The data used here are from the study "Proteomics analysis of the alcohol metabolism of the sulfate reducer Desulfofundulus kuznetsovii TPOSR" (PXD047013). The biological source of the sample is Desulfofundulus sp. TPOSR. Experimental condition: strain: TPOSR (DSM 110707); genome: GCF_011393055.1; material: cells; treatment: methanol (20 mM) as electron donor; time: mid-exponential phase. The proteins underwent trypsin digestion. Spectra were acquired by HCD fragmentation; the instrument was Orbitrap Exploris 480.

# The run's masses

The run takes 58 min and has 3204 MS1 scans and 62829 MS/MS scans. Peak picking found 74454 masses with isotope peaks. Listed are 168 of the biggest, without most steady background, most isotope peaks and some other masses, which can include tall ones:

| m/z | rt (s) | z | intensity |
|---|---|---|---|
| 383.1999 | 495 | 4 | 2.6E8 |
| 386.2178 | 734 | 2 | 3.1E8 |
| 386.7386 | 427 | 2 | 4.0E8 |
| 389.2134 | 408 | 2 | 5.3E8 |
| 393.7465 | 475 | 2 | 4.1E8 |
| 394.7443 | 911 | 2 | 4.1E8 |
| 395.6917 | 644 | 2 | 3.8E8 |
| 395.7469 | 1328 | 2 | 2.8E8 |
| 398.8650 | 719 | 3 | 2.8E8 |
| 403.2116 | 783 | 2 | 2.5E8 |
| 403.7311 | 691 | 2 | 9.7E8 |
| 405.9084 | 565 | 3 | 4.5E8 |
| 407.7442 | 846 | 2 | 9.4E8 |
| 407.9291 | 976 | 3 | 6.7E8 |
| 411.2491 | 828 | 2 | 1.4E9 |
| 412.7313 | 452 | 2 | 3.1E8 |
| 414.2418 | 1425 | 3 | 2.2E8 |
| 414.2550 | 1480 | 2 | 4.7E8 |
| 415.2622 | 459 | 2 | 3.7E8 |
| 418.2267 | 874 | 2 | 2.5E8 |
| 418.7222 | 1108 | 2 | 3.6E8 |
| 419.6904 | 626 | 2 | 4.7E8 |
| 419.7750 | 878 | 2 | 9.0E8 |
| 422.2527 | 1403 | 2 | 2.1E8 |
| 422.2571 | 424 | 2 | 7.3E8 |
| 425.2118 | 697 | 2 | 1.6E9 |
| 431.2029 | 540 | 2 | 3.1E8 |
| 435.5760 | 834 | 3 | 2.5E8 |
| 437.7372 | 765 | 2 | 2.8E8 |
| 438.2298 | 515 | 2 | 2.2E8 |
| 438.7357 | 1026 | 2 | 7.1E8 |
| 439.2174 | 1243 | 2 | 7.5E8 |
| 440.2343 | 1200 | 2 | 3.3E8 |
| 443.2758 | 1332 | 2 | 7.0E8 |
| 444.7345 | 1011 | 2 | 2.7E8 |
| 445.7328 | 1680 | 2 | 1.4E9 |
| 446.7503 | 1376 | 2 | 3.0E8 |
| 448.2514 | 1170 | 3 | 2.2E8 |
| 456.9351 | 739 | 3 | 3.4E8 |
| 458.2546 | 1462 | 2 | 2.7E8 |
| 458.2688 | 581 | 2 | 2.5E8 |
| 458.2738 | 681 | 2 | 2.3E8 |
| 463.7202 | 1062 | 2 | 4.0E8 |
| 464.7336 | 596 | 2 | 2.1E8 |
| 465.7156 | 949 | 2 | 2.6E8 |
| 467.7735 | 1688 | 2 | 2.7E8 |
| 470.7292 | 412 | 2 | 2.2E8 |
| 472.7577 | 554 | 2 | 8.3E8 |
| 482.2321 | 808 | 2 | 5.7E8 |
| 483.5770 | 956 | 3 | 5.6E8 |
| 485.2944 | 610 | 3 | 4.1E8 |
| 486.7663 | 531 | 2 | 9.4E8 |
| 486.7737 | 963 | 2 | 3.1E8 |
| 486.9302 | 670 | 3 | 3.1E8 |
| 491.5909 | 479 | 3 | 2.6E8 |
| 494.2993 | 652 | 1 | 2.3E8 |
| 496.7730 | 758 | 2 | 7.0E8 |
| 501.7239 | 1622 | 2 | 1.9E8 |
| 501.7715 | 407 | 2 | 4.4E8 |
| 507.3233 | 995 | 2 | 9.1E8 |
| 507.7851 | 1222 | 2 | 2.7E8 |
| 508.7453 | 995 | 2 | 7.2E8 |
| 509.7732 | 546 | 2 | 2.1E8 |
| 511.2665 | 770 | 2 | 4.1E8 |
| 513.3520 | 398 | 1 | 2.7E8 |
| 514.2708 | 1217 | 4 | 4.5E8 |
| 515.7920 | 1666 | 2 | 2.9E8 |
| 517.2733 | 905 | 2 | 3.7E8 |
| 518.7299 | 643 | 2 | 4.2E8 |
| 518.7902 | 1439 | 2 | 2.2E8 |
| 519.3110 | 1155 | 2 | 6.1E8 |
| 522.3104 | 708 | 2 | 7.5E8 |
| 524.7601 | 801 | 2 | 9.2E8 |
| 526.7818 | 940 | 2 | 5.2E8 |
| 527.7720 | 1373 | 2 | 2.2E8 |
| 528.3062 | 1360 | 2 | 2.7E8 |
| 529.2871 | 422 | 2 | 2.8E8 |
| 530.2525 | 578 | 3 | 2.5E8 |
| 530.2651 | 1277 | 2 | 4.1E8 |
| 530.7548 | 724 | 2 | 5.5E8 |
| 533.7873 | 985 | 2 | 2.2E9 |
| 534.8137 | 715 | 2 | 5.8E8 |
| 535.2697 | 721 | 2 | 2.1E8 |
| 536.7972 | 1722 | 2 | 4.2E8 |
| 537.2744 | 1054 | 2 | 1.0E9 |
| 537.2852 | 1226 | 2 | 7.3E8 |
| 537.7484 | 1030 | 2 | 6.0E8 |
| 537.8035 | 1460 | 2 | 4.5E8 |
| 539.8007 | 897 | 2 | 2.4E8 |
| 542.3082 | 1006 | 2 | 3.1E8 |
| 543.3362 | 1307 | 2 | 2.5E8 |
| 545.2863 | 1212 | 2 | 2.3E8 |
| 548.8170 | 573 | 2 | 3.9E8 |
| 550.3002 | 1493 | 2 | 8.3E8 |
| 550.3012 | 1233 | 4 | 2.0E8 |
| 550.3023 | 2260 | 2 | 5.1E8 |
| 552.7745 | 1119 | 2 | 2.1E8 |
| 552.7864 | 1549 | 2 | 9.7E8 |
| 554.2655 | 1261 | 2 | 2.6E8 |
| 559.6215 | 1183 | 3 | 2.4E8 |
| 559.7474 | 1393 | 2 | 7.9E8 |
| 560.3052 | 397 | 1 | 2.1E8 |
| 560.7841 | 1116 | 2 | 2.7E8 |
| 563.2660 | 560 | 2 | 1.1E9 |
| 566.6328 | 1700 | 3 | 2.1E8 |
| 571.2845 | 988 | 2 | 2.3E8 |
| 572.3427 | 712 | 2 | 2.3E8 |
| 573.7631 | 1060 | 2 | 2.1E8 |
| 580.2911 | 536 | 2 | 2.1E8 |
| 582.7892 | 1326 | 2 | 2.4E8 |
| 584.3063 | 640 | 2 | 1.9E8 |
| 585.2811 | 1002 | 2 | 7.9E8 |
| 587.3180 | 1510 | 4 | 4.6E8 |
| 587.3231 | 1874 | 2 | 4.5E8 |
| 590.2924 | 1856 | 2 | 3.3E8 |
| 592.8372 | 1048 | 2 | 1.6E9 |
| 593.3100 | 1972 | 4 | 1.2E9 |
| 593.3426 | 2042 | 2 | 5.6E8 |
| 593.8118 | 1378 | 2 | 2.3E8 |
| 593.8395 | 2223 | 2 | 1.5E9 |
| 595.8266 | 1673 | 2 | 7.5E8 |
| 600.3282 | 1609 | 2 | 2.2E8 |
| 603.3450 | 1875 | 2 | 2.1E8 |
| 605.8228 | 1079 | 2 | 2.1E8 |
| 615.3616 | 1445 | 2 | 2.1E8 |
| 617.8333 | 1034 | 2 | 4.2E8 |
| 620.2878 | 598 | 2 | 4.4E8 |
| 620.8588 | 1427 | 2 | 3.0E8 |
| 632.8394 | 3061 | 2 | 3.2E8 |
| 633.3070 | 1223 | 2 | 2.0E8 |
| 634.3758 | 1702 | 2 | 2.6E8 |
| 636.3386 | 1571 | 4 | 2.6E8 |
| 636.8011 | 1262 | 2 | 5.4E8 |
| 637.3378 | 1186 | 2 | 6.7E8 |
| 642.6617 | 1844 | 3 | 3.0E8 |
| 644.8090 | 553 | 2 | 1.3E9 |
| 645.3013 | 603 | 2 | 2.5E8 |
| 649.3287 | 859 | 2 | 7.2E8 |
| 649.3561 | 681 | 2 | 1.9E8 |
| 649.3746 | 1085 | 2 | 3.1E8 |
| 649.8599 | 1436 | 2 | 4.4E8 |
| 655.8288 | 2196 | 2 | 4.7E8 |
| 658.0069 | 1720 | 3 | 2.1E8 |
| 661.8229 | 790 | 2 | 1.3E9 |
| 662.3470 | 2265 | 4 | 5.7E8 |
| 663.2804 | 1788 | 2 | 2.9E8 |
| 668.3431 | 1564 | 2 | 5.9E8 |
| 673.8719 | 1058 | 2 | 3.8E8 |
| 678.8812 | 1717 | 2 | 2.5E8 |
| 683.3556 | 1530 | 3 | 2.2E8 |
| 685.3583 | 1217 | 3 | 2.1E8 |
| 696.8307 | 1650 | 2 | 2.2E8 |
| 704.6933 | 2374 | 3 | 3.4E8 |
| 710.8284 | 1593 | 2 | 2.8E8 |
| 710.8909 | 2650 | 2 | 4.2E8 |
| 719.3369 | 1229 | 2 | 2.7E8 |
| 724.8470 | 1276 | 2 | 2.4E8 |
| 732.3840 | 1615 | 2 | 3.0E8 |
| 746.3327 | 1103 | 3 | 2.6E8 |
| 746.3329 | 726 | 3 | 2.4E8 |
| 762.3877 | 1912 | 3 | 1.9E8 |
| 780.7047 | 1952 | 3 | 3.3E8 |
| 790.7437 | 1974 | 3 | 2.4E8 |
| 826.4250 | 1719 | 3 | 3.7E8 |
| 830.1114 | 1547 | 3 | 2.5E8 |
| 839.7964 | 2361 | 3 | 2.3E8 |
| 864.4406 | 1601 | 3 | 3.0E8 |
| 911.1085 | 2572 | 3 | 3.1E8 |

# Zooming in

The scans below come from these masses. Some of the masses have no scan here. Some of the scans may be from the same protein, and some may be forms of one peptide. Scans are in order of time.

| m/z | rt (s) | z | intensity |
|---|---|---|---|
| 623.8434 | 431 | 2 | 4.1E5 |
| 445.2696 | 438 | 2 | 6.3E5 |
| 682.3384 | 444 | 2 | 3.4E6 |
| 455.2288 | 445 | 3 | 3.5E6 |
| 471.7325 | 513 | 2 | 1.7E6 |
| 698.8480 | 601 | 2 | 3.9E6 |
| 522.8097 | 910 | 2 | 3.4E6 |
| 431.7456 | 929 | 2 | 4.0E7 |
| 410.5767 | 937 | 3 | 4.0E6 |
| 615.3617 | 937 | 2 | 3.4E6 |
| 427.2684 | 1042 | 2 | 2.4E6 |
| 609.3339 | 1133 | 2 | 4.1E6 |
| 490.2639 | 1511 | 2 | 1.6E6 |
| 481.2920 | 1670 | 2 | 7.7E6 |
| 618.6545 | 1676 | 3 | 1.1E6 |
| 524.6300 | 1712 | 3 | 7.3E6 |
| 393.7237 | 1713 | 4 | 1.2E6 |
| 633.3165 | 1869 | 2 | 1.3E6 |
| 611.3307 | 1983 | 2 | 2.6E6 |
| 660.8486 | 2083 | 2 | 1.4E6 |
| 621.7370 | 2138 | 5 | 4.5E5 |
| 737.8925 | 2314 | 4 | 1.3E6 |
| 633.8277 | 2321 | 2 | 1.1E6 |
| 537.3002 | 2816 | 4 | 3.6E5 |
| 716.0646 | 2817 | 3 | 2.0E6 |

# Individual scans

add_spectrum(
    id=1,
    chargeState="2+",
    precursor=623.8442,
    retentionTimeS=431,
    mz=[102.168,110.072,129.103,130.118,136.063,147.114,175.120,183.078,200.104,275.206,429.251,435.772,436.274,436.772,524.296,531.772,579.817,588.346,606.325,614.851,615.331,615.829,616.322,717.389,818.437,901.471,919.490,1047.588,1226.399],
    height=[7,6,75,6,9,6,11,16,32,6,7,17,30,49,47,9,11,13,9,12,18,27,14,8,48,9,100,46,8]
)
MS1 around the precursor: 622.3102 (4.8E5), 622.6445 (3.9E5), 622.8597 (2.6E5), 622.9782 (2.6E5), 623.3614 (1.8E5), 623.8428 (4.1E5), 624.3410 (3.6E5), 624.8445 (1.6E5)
Assignments:
175.120  y1 +R
588.346  y5
717.389  y6 +E
818.437  y7 +T
919.490  y8 +T
1047.588  y9 +K
524.296  y9²⁺
200.104  b2 +AQ
429.251  b4 +KT
901.471  y8-H2O
579.817  y10-NH3²⁺
183.078  b2-NH3
615.331  precursor-NH3²⁺
615.829  precursor-NH3²⁺+i
Candidates:
- AQKTTETQIAR (confidence 99%)

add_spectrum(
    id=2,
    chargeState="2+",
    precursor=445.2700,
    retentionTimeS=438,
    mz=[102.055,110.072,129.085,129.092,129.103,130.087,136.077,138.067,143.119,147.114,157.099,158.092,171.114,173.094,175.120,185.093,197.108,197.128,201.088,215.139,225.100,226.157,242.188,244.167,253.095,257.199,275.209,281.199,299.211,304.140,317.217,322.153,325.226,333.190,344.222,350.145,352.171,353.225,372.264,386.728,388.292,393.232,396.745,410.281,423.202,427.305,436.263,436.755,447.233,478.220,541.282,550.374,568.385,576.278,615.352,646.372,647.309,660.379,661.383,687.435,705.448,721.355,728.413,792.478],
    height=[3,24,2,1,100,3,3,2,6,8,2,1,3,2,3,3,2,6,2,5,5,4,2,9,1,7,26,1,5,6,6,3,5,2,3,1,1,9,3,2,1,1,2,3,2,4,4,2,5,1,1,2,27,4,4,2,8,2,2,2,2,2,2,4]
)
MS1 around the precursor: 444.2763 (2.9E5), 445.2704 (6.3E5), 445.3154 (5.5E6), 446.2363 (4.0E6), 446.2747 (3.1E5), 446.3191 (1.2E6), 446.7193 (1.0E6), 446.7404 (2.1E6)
Assignments:
147.114  y1 +K
244.167  y2 +P
372.264  y3 +K
568.385  y5 +PV
705.448  y6 +H
353.225  y6²⁺
792.478  y7 +S
396.745  y7²⁺
185.093  b2 +PS
322.153  b3 +H
646.372  b6 +PVK
129.103  y1-H2O
130.087  y1-NH3
226.157  y2-H2O
304.140  b3-H2O
157.099  a2
436.263  precursor-H2O²⁺
436.755  precursor-NH3²⁺
325.226  int. PVK
110.072  imm(H)
Candidates:
- PSHPVKPK (confidence 99%)

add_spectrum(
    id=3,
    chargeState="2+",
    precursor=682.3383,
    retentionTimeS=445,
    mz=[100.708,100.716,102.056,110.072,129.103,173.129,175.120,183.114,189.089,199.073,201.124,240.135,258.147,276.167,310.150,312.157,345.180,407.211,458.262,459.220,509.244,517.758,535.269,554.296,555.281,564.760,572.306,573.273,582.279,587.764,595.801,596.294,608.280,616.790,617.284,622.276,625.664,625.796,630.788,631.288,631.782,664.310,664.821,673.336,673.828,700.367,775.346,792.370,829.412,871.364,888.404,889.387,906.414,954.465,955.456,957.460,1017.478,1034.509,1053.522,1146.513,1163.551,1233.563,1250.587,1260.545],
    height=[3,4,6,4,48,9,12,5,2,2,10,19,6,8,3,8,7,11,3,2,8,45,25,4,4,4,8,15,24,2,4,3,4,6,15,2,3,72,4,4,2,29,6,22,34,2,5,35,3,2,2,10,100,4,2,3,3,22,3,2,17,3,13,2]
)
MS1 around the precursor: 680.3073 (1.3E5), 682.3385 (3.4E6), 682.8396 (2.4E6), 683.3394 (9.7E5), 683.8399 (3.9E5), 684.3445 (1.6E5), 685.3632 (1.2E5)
Assignments:
175.120  y1 +R
276.167  y2 +T
407.211  y3 +M
535.269  y4 +Q
664.310  y5 +E
792.370  y6 +Q
906.414  y7 +N
1034.509  y8 +K
517.758  y8²⁺
1163.551  y9 +E
582.279  y9²⁺
1250.587  y10 +S
625.796  y10²⁺
201.124  b2 +IS
458.262  b4 +EK
572.306  b5 +N
700.367  b6 +Q
829.412  b7 +E
957.460  b8 +Q
775.346  y6-NH3
888.404  y7-H2O
889.387  y7-NH3
1017.478  y8-NH3
509.244  y8-NH3²⁺
573.273  y9-H2O²⁺
1233.563  y10-NH3
616.790  y10-H2O²⁺
617.284  y10-NH3²⁺
183.114  b2-H2O
312.157  b3-H2O
554.296  b5-H2O
555.281  b5-NH3
173.129  a2
673.336  precursor-H2O²⁺
673.828  precursor-NH3²⁺
240.135  int. EK-H2O
258.147  int. EK
345.180  int. SEK
459.220  int. SEKN
102.056  imm(E)
Candidates:
- ISEKNQEQMTR (confidence 99%)

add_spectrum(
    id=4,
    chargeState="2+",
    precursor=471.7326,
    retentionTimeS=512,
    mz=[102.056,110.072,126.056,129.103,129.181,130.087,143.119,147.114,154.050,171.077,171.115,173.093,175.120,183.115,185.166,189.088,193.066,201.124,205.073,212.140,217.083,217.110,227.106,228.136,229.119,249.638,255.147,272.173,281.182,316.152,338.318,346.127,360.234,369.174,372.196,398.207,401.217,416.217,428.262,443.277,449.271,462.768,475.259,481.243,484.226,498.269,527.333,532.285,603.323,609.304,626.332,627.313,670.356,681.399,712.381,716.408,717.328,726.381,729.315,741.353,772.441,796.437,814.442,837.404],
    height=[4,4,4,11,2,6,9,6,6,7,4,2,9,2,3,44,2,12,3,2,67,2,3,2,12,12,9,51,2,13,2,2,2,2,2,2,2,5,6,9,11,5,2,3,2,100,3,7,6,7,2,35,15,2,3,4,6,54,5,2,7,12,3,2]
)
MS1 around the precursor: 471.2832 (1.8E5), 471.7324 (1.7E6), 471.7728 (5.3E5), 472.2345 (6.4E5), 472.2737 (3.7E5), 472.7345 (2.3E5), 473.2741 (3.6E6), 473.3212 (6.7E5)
Assignments:
175.120  y1 +R
272.173  y2 +P
401.217  y3 +E
498.269  y4 +P
249.638  y4²⁺
627.313  y5 +E
726.381  y6 +V
217.083  b2 +SE
316.152  b3 +V
255.147  y2-NH3
481.243  y4-NH3
609.304  y5-H2O
189.088  a2
201.124  int. EV-CO
227.106  int. EP
229.119  int. EV
102.056  imm(E)
Candidates:
- SEVEPEPR (confidence 99%)

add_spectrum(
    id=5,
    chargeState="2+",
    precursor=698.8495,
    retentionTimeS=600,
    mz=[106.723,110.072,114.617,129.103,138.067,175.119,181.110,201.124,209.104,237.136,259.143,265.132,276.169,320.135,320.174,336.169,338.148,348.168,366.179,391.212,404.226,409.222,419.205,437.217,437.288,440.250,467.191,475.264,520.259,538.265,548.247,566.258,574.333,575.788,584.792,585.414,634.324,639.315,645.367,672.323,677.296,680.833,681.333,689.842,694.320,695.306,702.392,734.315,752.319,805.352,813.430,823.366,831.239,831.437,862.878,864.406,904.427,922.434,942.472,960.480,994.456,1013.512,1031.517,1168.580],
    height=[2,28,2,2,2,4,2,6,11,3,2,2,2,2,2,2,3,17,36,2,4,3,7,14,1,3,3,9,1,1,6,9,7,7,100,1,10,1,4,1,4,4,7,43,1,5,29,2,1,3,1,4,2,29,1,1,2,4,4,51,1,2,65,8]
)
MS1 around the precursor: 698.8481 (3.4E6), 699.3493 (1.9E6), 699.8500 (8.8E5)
Assignments:
175.119  y1 +R
276.169  y2 +T
404.226  y4 +GA
475.264  y5 +A
574.333  y6 +V
645.367  y7 +A
702.392  y8 +G
831.437  y9 +E
960.480  y10 +E
1031.517  y11 +A
1168.580  y12 +H
584.792  y12²⁺
634.324  y13²⁺ +V
366.179  b3 +EVH
437.217  b4 +A
566.258  b5 +E
695.306  b6 +E
752.319  b7 +G
823.366  b8 +A
922.434  b9 +V
259.143  y2-NH3
813.430  y9-H2O
942.472  y10-H2O
1013.512  y11-H2O
575.788  y12-H2O²⁺
348.168  b3-H2O
419.205  b4-H2O
548.247  b5-H2O
677.296  b6-H2O
734.315  b7-H2O
805.352  b8-H2O
904.427  b9-H2O
201.124  a2
409.222  a4
538.265  a5
689.842  precursor-H2O²⁺
181.110  int. HA-CO
209.104  int. HA
237.136  int. VH
320.135  int. HAE-H2O
338.148  int. HAE
467.191  int. HAEE
110.072  imm(H)
Candidates:
- EVHAEEGAVAGATR (confidence 99%)

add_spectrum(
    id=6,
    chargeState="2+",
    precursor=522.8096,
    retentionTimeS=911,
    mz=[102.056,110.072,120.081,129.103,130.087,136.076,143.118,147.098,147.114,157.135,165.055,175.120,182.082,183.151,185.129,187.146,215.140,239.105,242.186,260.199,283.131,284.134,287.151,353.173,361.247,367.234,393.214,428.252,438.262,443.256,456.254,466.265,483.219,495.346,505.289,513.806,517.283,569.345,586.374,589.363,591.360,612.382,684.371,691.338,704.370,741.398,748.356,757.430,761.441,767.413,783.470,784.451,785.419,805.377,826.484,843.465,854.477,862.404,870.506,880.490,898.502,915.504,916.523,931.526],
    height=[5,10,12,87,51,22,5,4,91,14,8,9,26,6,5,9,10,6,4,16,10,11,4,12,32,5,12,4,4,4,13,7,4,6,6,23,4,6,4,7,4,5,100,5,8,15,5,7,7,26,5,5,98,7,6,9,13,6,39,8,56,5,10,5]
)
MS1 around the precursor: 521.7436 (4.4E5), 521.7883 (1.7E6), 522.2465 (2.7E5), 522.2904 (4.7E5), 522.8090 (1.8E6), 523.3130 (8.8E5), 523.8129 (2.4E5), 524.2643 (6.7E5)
Assignments:
147.114  y1 +K
260.199  y2 +L
361.247  y3 +T
589.363  y5 +ID
185.129  b2 +AI
456.254  b4 +RD
569.345  b5 +I
684.371  b6 +D
785.419  b7 +T
393.214  b7²⁺
898.502  b8 +L
129.103  y1-H2O
130.087  y1-NH3
242.186  y2-H2O
843.465  y7-NH3
767.413  b7-H2O
880.490  b8-H2O
157.135  a2
757.430  a7
870.506  a8
513.806  precursor-H2O²⁺
187.146  int. TL-CO
215.140  int. TL
Candidates:
- AIRDIDTLK (confidence 99%)

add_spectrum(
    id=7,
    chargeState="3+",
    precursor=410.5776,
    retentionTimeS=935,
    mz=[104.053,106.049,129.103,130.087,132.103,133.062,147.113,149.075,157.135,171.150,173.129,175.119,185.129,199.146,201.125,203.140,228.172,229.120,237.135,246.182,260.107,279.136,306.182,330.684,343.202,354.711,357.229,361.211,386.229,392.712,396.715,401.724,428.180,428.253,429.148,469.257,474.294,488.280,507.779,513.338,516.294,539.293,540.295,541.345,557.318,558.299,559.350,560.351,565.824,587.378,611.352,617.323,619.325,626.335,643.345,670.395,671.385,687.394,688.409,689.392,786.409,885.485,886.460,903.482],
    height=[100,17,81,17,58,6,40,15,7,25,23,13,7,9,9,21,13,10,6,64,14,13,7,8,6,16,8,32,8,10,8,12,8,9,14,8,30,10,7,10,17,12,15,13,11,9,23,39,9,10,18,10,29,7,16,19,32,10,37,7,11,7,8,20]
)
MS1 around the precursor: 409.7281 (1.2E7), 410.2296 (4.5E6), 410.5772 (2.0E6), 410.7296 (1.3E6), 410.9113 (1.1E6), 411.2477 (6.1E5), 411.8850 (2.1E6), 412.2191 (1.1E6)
Assignments:
147.113  y1 +K
246.182  y2 +V
361.211  y3 +D
474.294  y4 +I
587.378  y5 +L
903.482  y8 +DSN
516.294  y9²⁺ +K
565.824  y10²⁺ +V
199.146  b2 +VV
643.345  b6
129.103  y1-H2O
130.087  y1-NH3
228.172  y2-H2O
343.202  y3-H2O
886.460  y8-NH3
507.779  y9-NH3²⁺
557.318  y10-NH3²⁺
171.150  a2
428.253  int. SNLI
Candidates:
- VVKDSNLIDVK (confidence 99%)

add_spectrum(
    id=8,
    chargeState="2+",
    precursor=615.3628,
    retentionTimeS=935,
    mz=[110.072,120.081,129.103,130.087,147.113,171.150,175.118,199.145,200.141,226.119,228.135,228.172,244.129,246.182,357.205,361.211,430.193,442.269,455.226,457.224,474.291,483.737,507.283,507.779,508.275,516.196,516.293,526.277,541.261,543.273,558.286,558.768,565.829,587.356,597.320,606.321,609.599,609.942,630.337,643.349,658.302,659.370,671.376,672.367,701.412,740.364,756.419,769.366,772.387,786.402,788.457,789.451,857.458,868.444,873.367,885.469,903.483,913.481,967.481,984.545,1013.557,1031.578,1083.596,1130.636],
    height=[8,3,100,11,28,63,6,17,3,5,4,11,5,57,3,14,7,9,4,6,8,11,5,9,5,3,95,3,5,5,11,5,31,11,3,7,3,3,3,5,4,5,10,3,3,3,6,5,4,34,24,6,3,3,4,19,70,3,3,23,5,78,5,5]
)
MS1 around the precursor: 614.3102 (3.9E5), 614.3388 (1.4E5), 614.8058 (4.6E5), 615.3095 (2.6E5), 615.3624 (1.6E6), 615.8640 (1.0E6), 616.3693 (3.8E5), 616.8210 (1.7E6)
Same neutral mass as scan 7, at another charge and at about the same time. Recurring here: scan 7's b6, y1, y2, y3, y4, y8, y9²⁺ and y10²⁺.
Assignments:
147.113  y1 +K
246.182  y2 +V
361.211  y3 +D
474.291  y4 +I
701.412  y6 +NL
788.457  y7 +S
903.483  y8 +D
1031.578  y9 +K
516.293  y9²⁺
1130.636  y10 +V
565.829  y10²⁺
199.145  b2 +VV
442.269  b4 +KD
643.349  b6 +SN
756.419  b7 +L
984.545  b9 +ID
1083.596  b10 +V
129.103  y1-H2O
130.087  y1-NH3
228.172  y2-H2O
885.469  y8-H2O
1013.557  y9-H2O
507.283  y9-H2O²⁺
507.779  y9-NH3²⁺
171.150  a2
200.141  int. NL-CO
228.135  int. NL
244.129  int. KD
430.193  int. DSNL
Candidates:
- VVKDSNLIDVK (confidence 99%)

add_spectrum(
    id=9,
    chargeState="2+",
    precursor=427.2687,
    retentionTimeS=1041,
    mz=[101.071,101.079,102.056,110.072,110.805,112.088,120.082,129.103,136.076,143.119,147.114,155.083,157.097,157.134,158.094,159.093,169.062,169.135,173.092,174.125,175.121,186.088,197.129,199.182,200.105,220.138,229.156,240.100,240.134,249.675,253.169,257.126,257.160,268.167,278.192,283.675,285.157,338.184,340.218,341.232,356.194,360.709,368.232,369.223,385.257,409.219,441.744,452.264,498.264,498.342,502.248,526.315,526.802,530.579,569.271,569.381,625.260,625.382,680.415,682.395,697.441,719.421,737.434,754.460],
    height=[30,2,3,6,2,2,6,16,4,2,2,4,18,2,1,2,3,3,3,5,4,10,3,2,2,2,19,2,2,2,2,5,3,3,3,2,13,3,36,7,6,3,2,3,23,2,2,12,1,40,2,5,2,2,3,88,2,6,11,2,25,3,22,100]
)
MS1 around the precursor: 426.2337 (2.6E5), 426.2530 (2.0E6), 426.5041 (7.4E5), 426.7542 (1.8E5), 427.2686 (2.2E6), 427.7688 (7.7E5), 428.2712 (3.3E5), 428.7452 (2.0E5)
Assignments:
229.156  y2 +PL
385.257  y3 +R
498.342  y4 +I
249.675  y4²⁺
569.381  y5 +A
697.441  y6 +Q
754.460  y7 +G
157.097  b2 +VG
285.157  b3 +Q
356.194  b4 +A
625.382  b6 +IR
368.232  y3-NH3
680.415  y6-NH3
737.434  y7-NH3
369.223  y7-NH3²⁺
338.184  b4-H2O
129.103  a2
257.160  a3
158.094  int. GQ-CO
186.088  int. GQ
200.105  int. QA
257.126  int. GQA
341.232  int. AIR
101.071  imm(Q)
112.088  imm(R-NH3)
Candidates:
- VGQAIRPL (confidence 99%)

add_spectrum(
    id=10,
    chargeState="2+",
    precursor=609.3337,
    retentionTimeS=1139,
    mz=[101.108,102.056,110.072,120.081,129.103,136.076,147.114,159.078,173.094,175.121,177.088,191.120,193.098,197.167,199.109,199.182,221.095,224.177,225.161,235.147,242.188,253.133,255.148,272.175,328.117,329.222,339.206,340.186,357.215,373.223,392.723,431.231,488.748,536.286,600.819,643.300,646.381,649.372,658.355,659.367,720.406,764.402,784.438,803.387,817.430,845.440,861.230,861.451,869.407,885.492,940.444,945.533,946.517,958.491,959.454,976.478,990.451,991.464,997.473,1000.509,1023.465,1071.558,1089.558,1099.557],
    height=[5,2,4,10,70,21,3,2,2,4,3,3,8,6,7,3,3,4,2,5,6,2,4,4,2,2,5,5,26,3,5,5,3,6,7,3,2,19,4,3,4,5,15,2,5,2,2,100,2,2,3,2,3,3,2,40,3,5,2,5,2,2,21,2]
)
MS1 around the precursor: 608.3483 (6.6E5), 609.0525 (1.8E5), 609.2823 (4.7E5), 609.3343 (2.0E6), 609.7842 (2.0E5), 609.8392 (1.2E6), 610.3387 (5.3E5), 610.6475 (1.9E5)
Assignments:
175.121  y1 +R
272.175  y2 +P
373.223  y3 +T
536.286  y4 +Y
649.372  y5 +L
764.402  y6 +D
861.451  y7 +P
431.231  y7²⁺
976.478  y8 +D
488.748  y8²⁺
1089.558  y9 +L
242.188  b2 +KL
357.215  b3 +D
845.440  b7
255.148  y2-NH3
959.454  y8-NH3
1071.558  y9-H2O
224.177  b2-H2O
225.161  b2-NH3
339.206  b3-H2O
340.186  b3-NH3
101.108  a1
329.222  a3
600.819  precursor-NH3²⁺
199.109  int. TP
328.117  int. DPD
136.076  imm(Y)
Candidates:
- KLDPDLYTPR (confidence 99%)

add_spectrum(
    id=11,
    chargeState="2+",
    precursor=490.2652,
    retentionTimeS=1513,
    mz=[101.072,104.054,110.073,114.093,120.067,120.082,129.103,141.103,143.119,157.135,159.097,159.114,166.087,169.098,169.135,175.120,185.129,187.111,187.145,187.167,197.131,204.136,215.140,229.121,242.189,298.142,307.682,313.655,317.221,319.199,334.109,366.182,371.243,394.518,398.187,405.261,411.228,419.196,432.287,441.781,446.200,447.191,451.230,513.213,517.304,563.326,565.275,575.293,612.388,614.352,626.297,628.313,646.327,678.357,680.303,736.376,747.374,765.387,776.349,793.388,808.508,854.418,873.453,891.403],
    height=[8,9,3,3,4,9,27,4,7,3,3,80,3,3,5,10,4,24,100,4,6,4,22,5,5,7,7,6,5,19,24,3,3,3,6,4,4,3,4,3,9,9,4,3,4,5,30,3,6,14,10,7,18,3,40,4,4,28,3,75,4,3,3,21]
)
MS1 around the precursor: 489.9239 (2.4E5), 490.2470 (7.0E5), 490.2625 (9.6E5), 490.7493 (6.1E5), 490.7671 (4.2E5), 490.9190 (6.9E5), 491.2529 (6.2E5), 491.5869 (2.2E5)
Assignments:
120.067  y1 +T
319.199  y3 +KA
432.287  y4 +I
563.326  y5 +M
678.357  y6 +D
765.387  y7 +S
215.140  b2 +TL
747.374  y7-H2O
197.131  b2-H2O
187.145  a2
334.109  int. SDM
447.191  int. LSDM
104.054  imm(M)
Candidates:
- TLSDMIKAT (confidence 99%)

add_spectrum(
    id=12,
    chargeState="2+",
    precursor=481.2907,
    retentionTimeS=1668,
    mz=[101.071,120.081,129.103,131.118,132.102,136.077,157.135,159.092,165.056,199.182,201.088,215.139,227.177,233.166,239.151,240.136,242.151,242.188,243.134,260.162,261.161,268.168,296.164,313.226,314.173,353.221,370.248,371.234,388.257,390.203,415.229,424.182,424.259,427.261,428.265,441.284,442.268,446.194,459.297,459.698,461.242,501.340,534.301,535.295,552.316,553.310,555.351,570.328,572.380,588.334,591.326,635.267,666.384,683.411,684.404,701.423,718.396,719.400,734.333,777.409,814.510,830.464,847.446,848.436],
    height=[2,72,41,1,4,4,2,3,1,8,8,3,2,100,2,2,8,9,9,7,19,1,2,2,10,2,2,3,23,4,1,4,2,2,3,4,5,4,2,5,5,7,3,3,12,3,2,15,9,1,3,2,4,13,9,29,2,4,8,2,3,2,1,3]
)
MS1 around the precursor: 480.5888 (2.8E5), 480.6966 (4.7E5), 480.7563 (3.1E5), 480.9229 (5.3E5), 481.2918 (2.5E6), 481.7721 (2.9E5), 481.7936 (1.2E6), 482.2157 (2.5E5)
Assignments:
132.102  y1 +L
260.162  y2 +Q
388.257  y3 +K
501.340  y4 +I
572.380  y5 +A
701.423  y6 +E
814.510  y7 +I
261.161  b2 +FI
390.203  b3 +E
461.242  b4 +A
242.151  y2-H2O
243.134  y2-NH3
370.248  y3-H2O
371.234  y3-NH3
555.351  y5-NH3
683.411  y6-H2O
233.166  a2
201.088  int. EA
242.188  int. IK
296.164  int. IEA-H2O
313.226  int. AIK
314.173  int. IEA
441.284  int. AIKQ
442.268  int. EAIK
101.071  imm(Q)
120.081  imm(F)
Candidates:
- FIEAIKQL (confidence 99%)

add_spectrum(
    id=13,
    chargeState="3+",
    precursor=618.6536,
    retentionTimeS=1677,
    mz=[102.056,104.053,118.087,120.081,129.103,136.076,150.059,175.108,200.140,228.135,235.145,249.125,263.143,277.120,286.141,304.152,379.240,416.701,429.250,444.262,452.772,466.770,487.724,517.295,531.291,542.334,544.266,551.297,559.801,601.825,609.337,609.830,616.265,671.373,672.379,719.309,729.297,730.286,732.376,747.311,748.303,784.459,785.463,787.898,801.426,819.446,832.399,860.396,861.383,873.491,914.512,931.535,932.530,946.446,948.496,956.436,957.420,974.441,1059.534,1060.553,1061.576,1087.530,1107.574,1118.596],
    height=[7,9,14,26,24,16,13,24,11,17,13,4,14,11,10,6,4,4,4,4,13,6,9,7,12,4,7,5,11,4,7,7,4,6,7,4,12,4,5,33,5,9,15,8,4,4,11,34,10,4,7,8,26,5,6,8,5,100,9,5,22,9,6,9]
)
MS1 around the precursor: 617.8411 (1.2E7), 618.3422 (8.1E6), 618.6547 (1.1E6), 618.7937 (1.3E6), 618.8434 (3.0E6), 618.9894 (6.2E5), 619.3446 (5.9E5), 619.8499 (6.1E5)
Assignments:
873.491  y7
551.297  y9²⁺ +DI
601.825  y10²⁺ +T
732.376  y12²⁺ +NF
263.143  b2 +YV
787.898  y13-NH3²⁺
235.145  a2
120.081  imm(F)
136.076  imm(Y)
Candidates:
- YVQNFTDIDDKIINR (confidence 90%)

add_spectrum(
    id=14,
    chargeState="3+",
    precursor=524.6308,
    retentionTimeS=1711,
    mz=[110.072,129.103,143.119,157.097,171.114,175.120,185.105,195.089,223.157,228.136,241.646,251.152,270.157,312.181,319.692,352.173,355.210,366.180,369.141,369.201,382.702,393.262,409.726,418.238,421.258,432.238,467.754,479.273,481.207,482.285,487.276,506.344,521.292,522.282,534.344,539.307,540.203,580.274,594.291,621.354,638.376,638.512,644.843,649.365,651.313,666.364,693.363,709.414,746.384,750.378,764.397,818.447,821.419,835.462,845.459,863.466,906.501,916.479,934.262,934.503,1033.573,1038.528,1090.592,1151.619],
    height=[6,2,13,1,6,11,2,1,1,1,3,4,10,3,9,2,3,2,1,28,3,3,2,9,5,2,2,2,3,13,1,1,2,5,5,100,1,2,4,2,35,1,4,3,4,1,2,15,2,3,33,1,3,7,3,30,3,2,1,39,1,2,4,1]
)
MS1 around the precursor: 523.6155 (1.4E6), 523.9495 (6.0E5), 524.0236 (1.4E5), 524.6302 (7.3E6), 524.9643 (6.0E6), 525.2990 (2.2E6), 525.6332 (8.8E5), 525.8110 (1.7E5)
Assignments:
175.120  y1 +R
312.181  y2 +H
369.201  y3 +G
185.105  y3²⁺
482.285  y4 +L
241.646  y4²⁺
539.307  y5 +G
270.157  y5²⁺
638.376  y6 +V
319.692  y6²⁺
709.414  y7 +A
355.210  y7²⁺
1038.528  y10 +DDV
1151.619  y11 +L
644.843  y12²⁺ +H
171.114  b2 +GL
421.258  b4 +LH
534.344  b5 +L
649.365  b6 +D
764.397  b7 +D
382.702  b7²⁺
863.466  b8 +V
432.238  b8²⁺
934.503  b9 +A
467.754  b9²⁺
1033.573  b10 +V
1090.592  b11 +G
352.173  y3-NH3
522.282  y5-NH3
621.354  y6-NH3
746.384  b7-H2O
845.459  b8-H2O
143.119  a2
393.262  a4
506.344  a5
129.103  int. VG-CO
157.097  int. VG
195.089  int. GH
223.157  int. LH-CO
228.136  int. AVG
251.152  int. LH
366.180  int. HLD
481.207  int. HLDD
110.072  imm(H)
Candidates:
- GLLHLDDVAVGLGHR (confidence 99%)

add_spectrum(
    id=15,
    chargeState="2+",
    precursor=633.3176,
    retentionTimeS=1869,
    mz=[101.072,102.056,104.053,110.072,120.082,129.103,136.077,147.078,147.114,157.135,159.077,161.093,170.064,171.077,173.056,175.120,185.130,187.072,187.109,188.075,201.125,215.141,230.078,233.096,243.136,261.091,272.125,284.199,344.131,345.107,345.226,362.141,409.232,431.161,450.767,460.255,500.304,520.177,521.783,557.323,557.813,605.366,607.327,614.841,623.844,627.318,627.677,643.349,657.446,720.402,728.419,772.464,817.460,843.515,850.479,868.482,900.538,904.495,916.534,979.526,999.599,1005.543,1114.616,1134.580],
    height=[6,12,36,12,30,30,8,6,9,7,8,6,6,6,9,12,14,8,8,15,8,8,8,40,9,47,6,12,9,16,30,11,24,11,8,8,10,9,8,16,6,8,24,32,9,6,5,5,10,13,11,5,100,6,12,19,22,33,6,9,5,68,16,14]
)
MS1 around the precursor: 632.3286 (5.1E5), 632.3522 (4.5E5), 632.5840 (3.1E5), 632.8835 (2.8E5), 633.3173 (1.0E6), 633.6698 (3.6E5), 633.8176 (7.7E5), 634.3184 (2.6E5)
Assignments:
175.120  y1 +R
345.226  y3 +GI
460.255  y4 +D
607.327  y5 +F
720.402  y6 +L
817.460  y7 +P
409.232  y7²⁺
904.495  y8 +S
1005.543  y9 +T
1134.580  y10 +E
261.091  b2 +ME
362.141  b3 +T
344.131  b3-H2O
431.161  b4-H2O
233.096  a2
643.349  int. PLFDGI
102.056  imm(E)
104.053  imm(M)
120.082  imm(F)
Candidates:
- METSPLFDGIR (confidence 99%)
Likely co-fragmented peptide: DGGDVELVDVGADGVVKVR, charge 3, m/z 633.67; its peaks: b2 173.056, b3 230.078, b4 345.107, y6 657.446, y8 843.515, y10 999.599

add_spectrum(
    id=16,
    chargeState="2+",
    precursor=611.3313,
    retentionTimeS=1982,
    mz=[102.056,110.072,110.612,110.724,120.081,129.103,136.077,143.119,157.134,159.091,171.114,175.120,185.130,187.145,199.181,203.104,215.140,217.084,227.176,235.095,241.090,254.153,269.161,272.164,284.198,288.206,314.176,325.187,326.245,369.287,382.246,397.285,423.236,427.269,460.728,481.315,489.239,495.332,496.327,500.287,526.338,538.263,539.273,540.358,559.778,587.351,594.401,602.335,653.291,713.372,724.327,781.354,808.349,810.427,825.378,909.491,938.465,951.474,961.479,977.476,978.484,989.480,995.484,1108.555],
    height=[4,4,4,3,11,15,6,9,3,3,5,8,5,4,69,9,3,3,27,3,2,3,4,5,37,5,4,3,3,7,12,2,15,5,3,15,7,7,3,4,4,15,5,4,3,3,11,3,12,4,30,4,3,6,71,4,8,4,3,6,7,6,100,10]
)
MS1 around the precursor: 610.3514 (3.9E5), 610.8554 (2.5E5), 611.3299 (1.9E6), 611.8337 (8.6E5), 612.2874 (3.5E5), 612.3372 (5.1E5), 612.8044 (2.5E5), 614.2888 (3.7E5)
Assignments:
175.120  y1 +R
423.236  y3 +FT
538.263  y4 +D
653.291  y5 +D
724.327  y6 +A
825.378  y7 +T
938.465  y8 +L
995.484  y9 +G
1108.555  y10 +L
227.176  b2 +LL
284.198  b3 +G
397.285  b4 +L
808.349  y7-NH3
460.728  y8-H2O²⁺
977.476  y9-H2O
489.239  y9-H2O²⁺
199.181  a2
369.287  a4
143.119  int. LG-CO
171.114  int. LG
187.145  int. LT-CO
215.140  int. LT
120.081  imm(F)
978.484  y9-H2O+i
Candidates:
- LLGLTADDFTR (confidence 99%)

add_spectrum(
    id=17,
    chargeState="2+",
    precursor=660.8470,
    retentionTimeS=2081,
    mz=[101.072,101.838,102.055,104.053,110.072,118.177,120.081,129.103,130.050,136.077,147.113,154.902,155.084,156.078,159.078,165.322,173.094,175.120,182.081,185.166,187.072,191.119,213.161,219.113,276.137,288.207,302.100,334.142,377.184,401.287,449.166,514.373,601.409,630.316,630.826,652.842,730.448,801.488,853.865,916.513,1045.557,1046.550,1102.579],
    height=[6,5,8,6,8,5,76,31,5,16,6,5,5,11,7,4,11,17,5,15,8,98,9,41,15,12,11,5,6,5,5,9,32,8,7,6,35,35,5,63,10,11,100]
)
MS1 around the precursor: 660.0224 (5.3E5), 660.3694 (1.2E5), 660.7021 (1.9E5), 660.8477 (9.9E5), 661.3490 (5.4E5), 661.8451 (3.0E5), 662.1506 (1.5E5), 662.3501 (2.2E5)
Assignments:
175.120  y1 +R
288.207  y2 +L
401.287  y3 +L
514.373  y4 +L
601.409  y5 +S
730.448  y6 +E
801.488  y7 +A
916.513  y8 +D
1045.557  y9 +E
1102.579  y10 +G
219.113  b2 +AF
276.137  b3 +G
191.119  a2
159.078  int. GE-CO
187.072  int. GE
302.100  int. GED
334.142  int. FGE
449.166  int. FGED
102.055  imm(E)
120.081  imm(F)
Candidates:
- AFGEDAESLLLR (confidence 99%)

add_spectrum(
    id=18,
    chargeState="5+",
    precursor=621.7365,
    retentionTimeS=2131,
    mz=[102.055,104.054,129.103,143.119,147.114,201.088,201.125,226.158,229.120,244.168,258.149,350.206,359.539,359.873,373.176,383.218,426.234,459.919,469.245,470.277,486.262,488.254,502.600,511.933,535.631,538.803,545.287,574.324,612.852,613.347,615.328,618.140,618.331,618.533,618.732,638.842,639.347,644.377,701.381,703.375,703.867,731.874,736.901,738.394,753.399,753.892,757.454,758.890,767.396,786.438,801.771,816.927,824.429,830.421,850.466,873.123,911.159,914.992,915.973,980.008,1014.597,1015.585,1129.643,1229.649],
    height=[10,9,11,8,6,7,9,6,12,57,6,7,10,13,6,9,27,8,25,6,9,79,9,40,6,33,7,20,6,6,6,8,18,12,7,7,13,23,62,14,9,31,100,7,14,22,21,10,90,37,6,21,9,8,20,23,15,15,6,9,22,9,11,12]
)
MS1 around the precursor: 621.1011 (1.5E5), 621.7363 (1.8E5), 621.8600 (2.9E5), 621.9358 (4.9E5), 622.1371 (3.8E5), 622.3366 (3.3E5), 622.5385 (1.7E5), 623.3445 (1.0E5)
Assignments:
147.114  y1 +K
244.168  y2 +P
703.375  y6
701.381  y13²⁺
736.901  y14²⁺ +A
786.438  y15²⁺ +V
850.466  y17²⁺ +GA
914.992  y18²⁺ +E
470.277  b8²⁺
538.803  b9²⁺ +H
359.539  b9³⁺
574.324  b10²⁺ +A
383.218  b10³⁺
638.842  b11²⁺ +E
426.234  b11³⁺
469.245  b12³⁺ +E
731.874  b13²⁺ +G
488.254  b13³⁺
767.396  b14²⁺ +A
511.933  b14³⁺
816.927  b15²⁺ +V
873.123  b25³⁺
129.103  y1-H2O
226.158  y2-H2O
1129.643  b10-H2O
758.890  b14-NH3²⁺
618.140  precursor-H2O⁵⁺
618.331  precursor-NH3⁵⁺
201.088  int. AE
201.125  int. LS
229.120  int. EV
102.055  imm(E)
104.054  imm(M)
359.873  b9³⁺+i
618.533  precursor-NH3⁵⁺+i
618.732  precursor-NH3⁵⁺+2i
Candidates:
- REGVIREVHAEEGAVAGATREALSQIMPK (confidence 99%)

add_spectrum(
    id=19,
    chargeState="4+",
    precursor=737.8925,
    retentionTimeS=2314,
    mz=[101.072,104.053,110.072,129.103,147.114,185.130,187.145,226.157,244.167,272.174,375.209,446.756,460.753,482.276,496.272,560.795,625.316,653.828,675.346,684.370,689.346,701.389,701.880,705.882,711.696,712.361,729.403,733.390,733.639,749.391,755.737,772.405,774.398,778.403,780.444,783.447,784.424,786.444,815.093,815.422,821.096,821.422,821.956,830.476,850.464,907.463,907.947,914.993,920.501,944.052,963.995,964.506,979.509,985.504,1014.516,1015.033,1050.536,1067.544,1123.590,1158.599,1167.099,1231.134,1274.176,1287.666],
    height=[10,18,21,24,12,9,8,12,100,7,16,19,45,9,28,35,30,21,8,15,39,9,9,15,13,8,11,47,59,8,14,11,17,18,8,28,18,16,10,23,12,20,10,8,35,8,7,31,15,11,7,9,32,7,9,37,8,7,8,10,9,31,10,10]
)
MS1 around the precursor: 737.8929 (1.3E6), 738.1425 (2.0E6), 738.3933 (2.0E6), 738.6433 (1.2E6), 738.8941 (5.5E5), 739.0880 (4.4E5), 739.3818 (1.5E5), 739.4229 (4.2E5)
Compared with scan 18, this peptide measures about 156.11 Da lighter. The peaks in common include scan 18's y1, y2, y13²⁺, y15²⁺, y17²⁺ and y18²⁺. Moved by the same mass, divided by the ion's charge: scan 18's b9²⁺ to 460.753 (b8²⁺ here), b10²⁺ to 496.272 (b9²⁺ here), b11²⁺ to 560.795 (b10²⁺ here), b13²⁺ to 653.828 (b12²⁺ here), b14²⁺ to 689.346 (b13²⁺ here).
Assignments:
147.114  y1 +K
244.167  y2 +P
375.209  y3 +M
701.389  y13²⁺
786.444  y15²⁺ +VA
821.956  y16²⁺ +A
850.464  y17²⁺ +G
914.993  y18²⁺ +E
979.509  y19²⁺ +E
1015.033  y20²⁺ +A
755.737  y22³⁺ +VH
684.370  b6
783.447  b7 +V
920.501  b8 +H
460.753  b8²⁺
496.272  b9²⁺ +A
560.795  b10²⁺ +E
625.316  b11²⁺ +E
653.828  b12²⁺ +G
689.346  b13²⁺ +A
774.398  b15²⁺ +VA
711.696  b21³⁺
1123.590  b22²⁺ +L
749.391  b22³⁺
1167.099  b23²⁺ +S
778.403  b23³⁺
1231.134  b24²⁺ +Q
821.096  b24³⁺
1287.666  b25²⁺ +I
129.103  y1-H2O
226.157  y2-H2O
1158.599  b23-NH3²⁺
733.390  precursor-H2O⁴⁺
733.639  precursor-NH3⁴⁺
185.130  int. AL
101.072  imm(Q)
104.053  imm(M)
110.072  imm(H)
Candidates:
- EGVIREVHAEEGAVAGATREALSQIMPK (confidence 99%)

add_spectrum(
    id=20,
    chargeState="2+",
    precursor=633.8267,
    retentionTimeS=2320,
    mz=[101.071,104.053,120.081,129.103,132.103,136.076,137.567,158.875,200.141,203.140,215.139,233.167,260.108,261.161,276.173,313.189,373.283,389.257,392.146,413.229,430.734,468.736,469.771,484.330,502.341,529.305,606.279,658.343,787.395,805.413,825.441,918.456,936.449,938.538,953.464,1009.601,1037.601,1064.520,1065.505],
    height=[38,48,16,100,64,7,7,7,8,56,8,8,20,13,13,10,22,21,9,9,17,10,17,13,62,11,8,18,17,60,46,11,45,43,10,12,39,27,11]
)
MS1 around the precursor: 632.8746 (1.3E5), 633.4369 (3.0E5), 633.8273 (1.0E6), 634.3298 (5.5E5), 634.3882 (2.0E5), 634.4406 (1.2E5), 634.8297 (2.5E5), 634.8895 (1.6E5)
Assignments:
132.103  y1 +L
203.140  y2 +A
200.141  b2 +AK
529.305  b5 +TID
658.343  b6 +E
805.413  b7 +F
936.449  b8 +M
468.736  b8²⁺
1064.520  b9 +Q
313.189  y3-H2O
787.395  b7-H2O
918.456  b8-H2O
215.139  int. TI
260.108  int. MQ
392.146  int. DEF
101.071  imm(Q)
104.053  imm(M)
120.081  imm(F)
Candidates:
- AKTIDEFMQAL (confidence 99%)

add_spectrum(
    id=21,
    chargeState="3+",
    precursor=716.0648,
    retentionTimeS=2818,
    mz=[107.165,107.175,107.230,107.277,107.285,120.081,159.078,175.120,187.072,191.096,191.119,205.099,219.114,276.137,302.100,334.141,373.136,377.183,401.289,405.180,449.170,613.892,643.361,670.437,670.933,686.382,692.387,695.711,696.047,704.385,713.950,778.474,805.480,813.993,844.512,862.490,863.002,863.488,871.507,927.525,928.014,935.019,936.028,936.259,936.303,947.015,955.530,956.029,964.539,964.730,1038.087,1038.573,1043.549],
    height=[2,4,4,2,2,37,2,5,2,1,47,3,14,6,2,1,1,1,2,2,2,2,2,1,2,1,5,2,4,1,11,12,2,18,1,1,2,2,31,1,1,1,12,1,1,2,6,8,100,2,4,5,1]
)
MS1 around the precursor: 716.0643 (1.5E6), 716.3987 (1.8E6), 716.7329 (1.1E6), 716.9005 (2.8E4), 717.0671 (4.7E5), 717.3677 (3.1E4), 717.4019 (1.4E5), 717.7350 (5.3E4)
Against scan 17, the neutral mass is about 825.49 Da heavier. The peaks in common include scan 17's b2, b3, y1 and y3.
Assignments:
175.120  y1 +R
401.289  y3 +LI
844.512  y6 +WKE
613.892  y9²⁺ +LLR
670.437  y10²⁺ +L
713.950  y11²⁺ +S
778.474  y12²⁺ +E
813.993  y13²⁺ +A
871.507  y14²⁺ +D
936.028  y15²⁺ +E
964.539  y16²⁺ +G
643.361  y16³⁺
692.387  y17³⁺ +F
219.114  b2 +AF
276.137  b3 +G
405.180  b4 +E
805.480  y13-NH3²⁺
863.002  y14-NH3²⁺
927.525  y15-NH3²⁺
955.530  y16-H2O²⁺
956.029  y16-NH3²⁺
191.119  a2
377.183  a4
159.078  int. GE-CO
187.072  int. GE
205.099  int. FG
302.100  int. GED
334.141  int. FGE
373.136  int. GEDA
449.170  int. FGED
120.081  imm(F)
670.933  y10²⁺+i
Candidates:
- AFGEDAESLLLRWKELIR (confidence 99%)

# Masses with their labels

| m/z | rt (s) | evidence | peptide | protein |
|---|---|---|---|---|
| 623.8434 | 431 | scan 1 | AQKTTETQIAR | Uncharacterized protein involved in exopolysaccharide biosynthesis (A0A1M6LQ02) |
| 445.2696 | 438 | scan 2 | PSHPVKPK | Uncharacterized protein involved in exopolysaccharide biosynthesis (A0A1M6LQ02) |
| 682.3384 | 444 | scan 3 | ISEKNQEQMTR | Uncharacterized protein involved in exopolysaccharide biosynthesis (A0A1M6LQ02) |
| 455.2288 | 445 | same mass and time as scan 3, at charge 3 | ISEKNQEQMTR | Uncharacterized protein involved in exopolysaccharide biosynthesis (A0A1M6LQ02) |
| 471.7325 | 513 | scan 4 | SEVEPEPR | Alcohol dehydrogenase, class IV (A0A1M6G6R9) |
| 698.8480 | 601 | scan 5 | EVHAEEGAVAGATR | Hut operon positive regulatory protein (A0A1M6HG62) |
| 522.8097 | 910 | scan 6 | AIRDIDTLK | Uncharacterized protein (A0A1M6MW30) |
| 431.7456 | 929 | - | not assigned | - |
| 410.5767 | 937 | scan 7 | VVKDSNLIDVK | Uncharacterized protein involved in exopolysaccharide biosynthesis (A0A1M6LQ02) |
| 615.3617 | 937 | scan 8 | VVKDSNLIDVK | Uncharacterized protein involved in exopolysaccharide biosynthesis (A0A1M6LQ02) |
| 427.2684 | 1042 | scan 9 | VGQAIRPL | CBS domain-containing protein (A0A6N7IP02) |
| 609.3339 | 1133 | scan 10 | KLDPDLYTPR | Uncharacterized protein involved in exopolysaccharide biosynthesis (A0A1M6LQ02) |
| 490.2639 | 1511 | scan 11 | TLSDMIKAT | Uncharacterized protein involved in exopolysaccharide biosynthesis (A0A1M6LQ02) |
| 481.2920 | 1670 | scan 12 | FIEAIKQL | Alcohol dehydrogenase, class IV (A0A1M6G6R9) |
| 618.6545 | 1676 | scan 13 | YVQNFTDIDDKIINR | cysS |
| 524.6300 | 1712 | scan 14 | GLLHLDDVAVGLGHR | Hut operon positive regulatory protein (A0A1M6HG62) |
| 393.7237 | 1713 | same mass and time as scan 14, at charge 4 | GLLHLDDVAVGLGHR | Hut operon positive regulatory protein (A0A1M6HG62) |
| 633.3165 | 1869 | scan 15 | METSPLFDGIR | Uncharacterized protein (A0A1M6MW30) |
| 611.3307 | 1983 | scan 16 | LLGLTADDFTR | Nuclease SbcCD subunit C (A0A1M6HAC5) |
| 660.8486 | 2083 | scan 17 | AFGEDAESLLLR | Methionine synthase II (Cobalamin-independent) (A0A1M6CC59) |
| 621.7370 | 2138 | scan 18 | REGVIREVHAEEGAVAGATREALSQIMPK | Hut operon positive regulatory protein (A0A1M6HG62) |
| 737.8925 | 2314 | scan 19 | EGVIREVHAEEGAVAGATREALSQIMPK | Hut operon positive regulatory protein (A0A1M6HG62) |
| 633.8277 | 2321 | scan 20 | AKTIDEFMQAL | Uncharacterized protein (A0A1M6MW30) |
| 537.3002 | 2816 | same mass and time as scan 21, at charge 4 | AFGEDAESLLLRWKELIR | Methionine synthase II (Cobalamin-independent) (A0A1M6CC59) |
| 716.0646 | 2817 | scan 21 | AFGEDAESLLLRWKELIR | Methionine synthase II (Cobalamin-independent) (A0A1M6CC59) |

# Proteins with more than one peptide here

- Scans 1, 2, 3, 7, 8, 10 and 11: 6 peptides of Uncharacterized protein involved in exopolysaccharide biosynthesis (SAMN02745219_03211, A0A1M6LQ02, Desulfofundulus thermosubterraneus). These scans cover residues 121-150, 174-184, 355-365 and 383-390 of its 453 residues.
- Scans 4 and 12: 2 peptides of Alcohol dehydrogenase, class IV (SAMN02745219_01651, A0A1M6G6R9, Desulfofundulus thermosubterraneus). These scans cover residues 66-73 and 323-330 of its 384 residues.
- Scans 5, 14, 18 and 19: 4 peptides of Hut operon positive regulatory protein (SAMN02745219_02006, A0A1M6HG62, Desulfofundulus thermosubterraneus). These scans cover residues 65-93 and 121-135 of its 139 residues.
- Scans 6, 15 and 20: 3 peptides of Uncharacterized protein (SAMN02745219_03542, A0A1M6MW30, Desulfofundulus thermosubterraneus). These scans cover residues 1-11, 56-64 and 73-83 of its 91 residues.
- Scans 17 and 21: 2 peptides of Methionine synthase II (Cobalamin-independent) (SAMN02745219_00626, A0A1M6CC59, Desulfofundulus thermosubterraneus). These scans cover residues 288-305 of its 356 residues.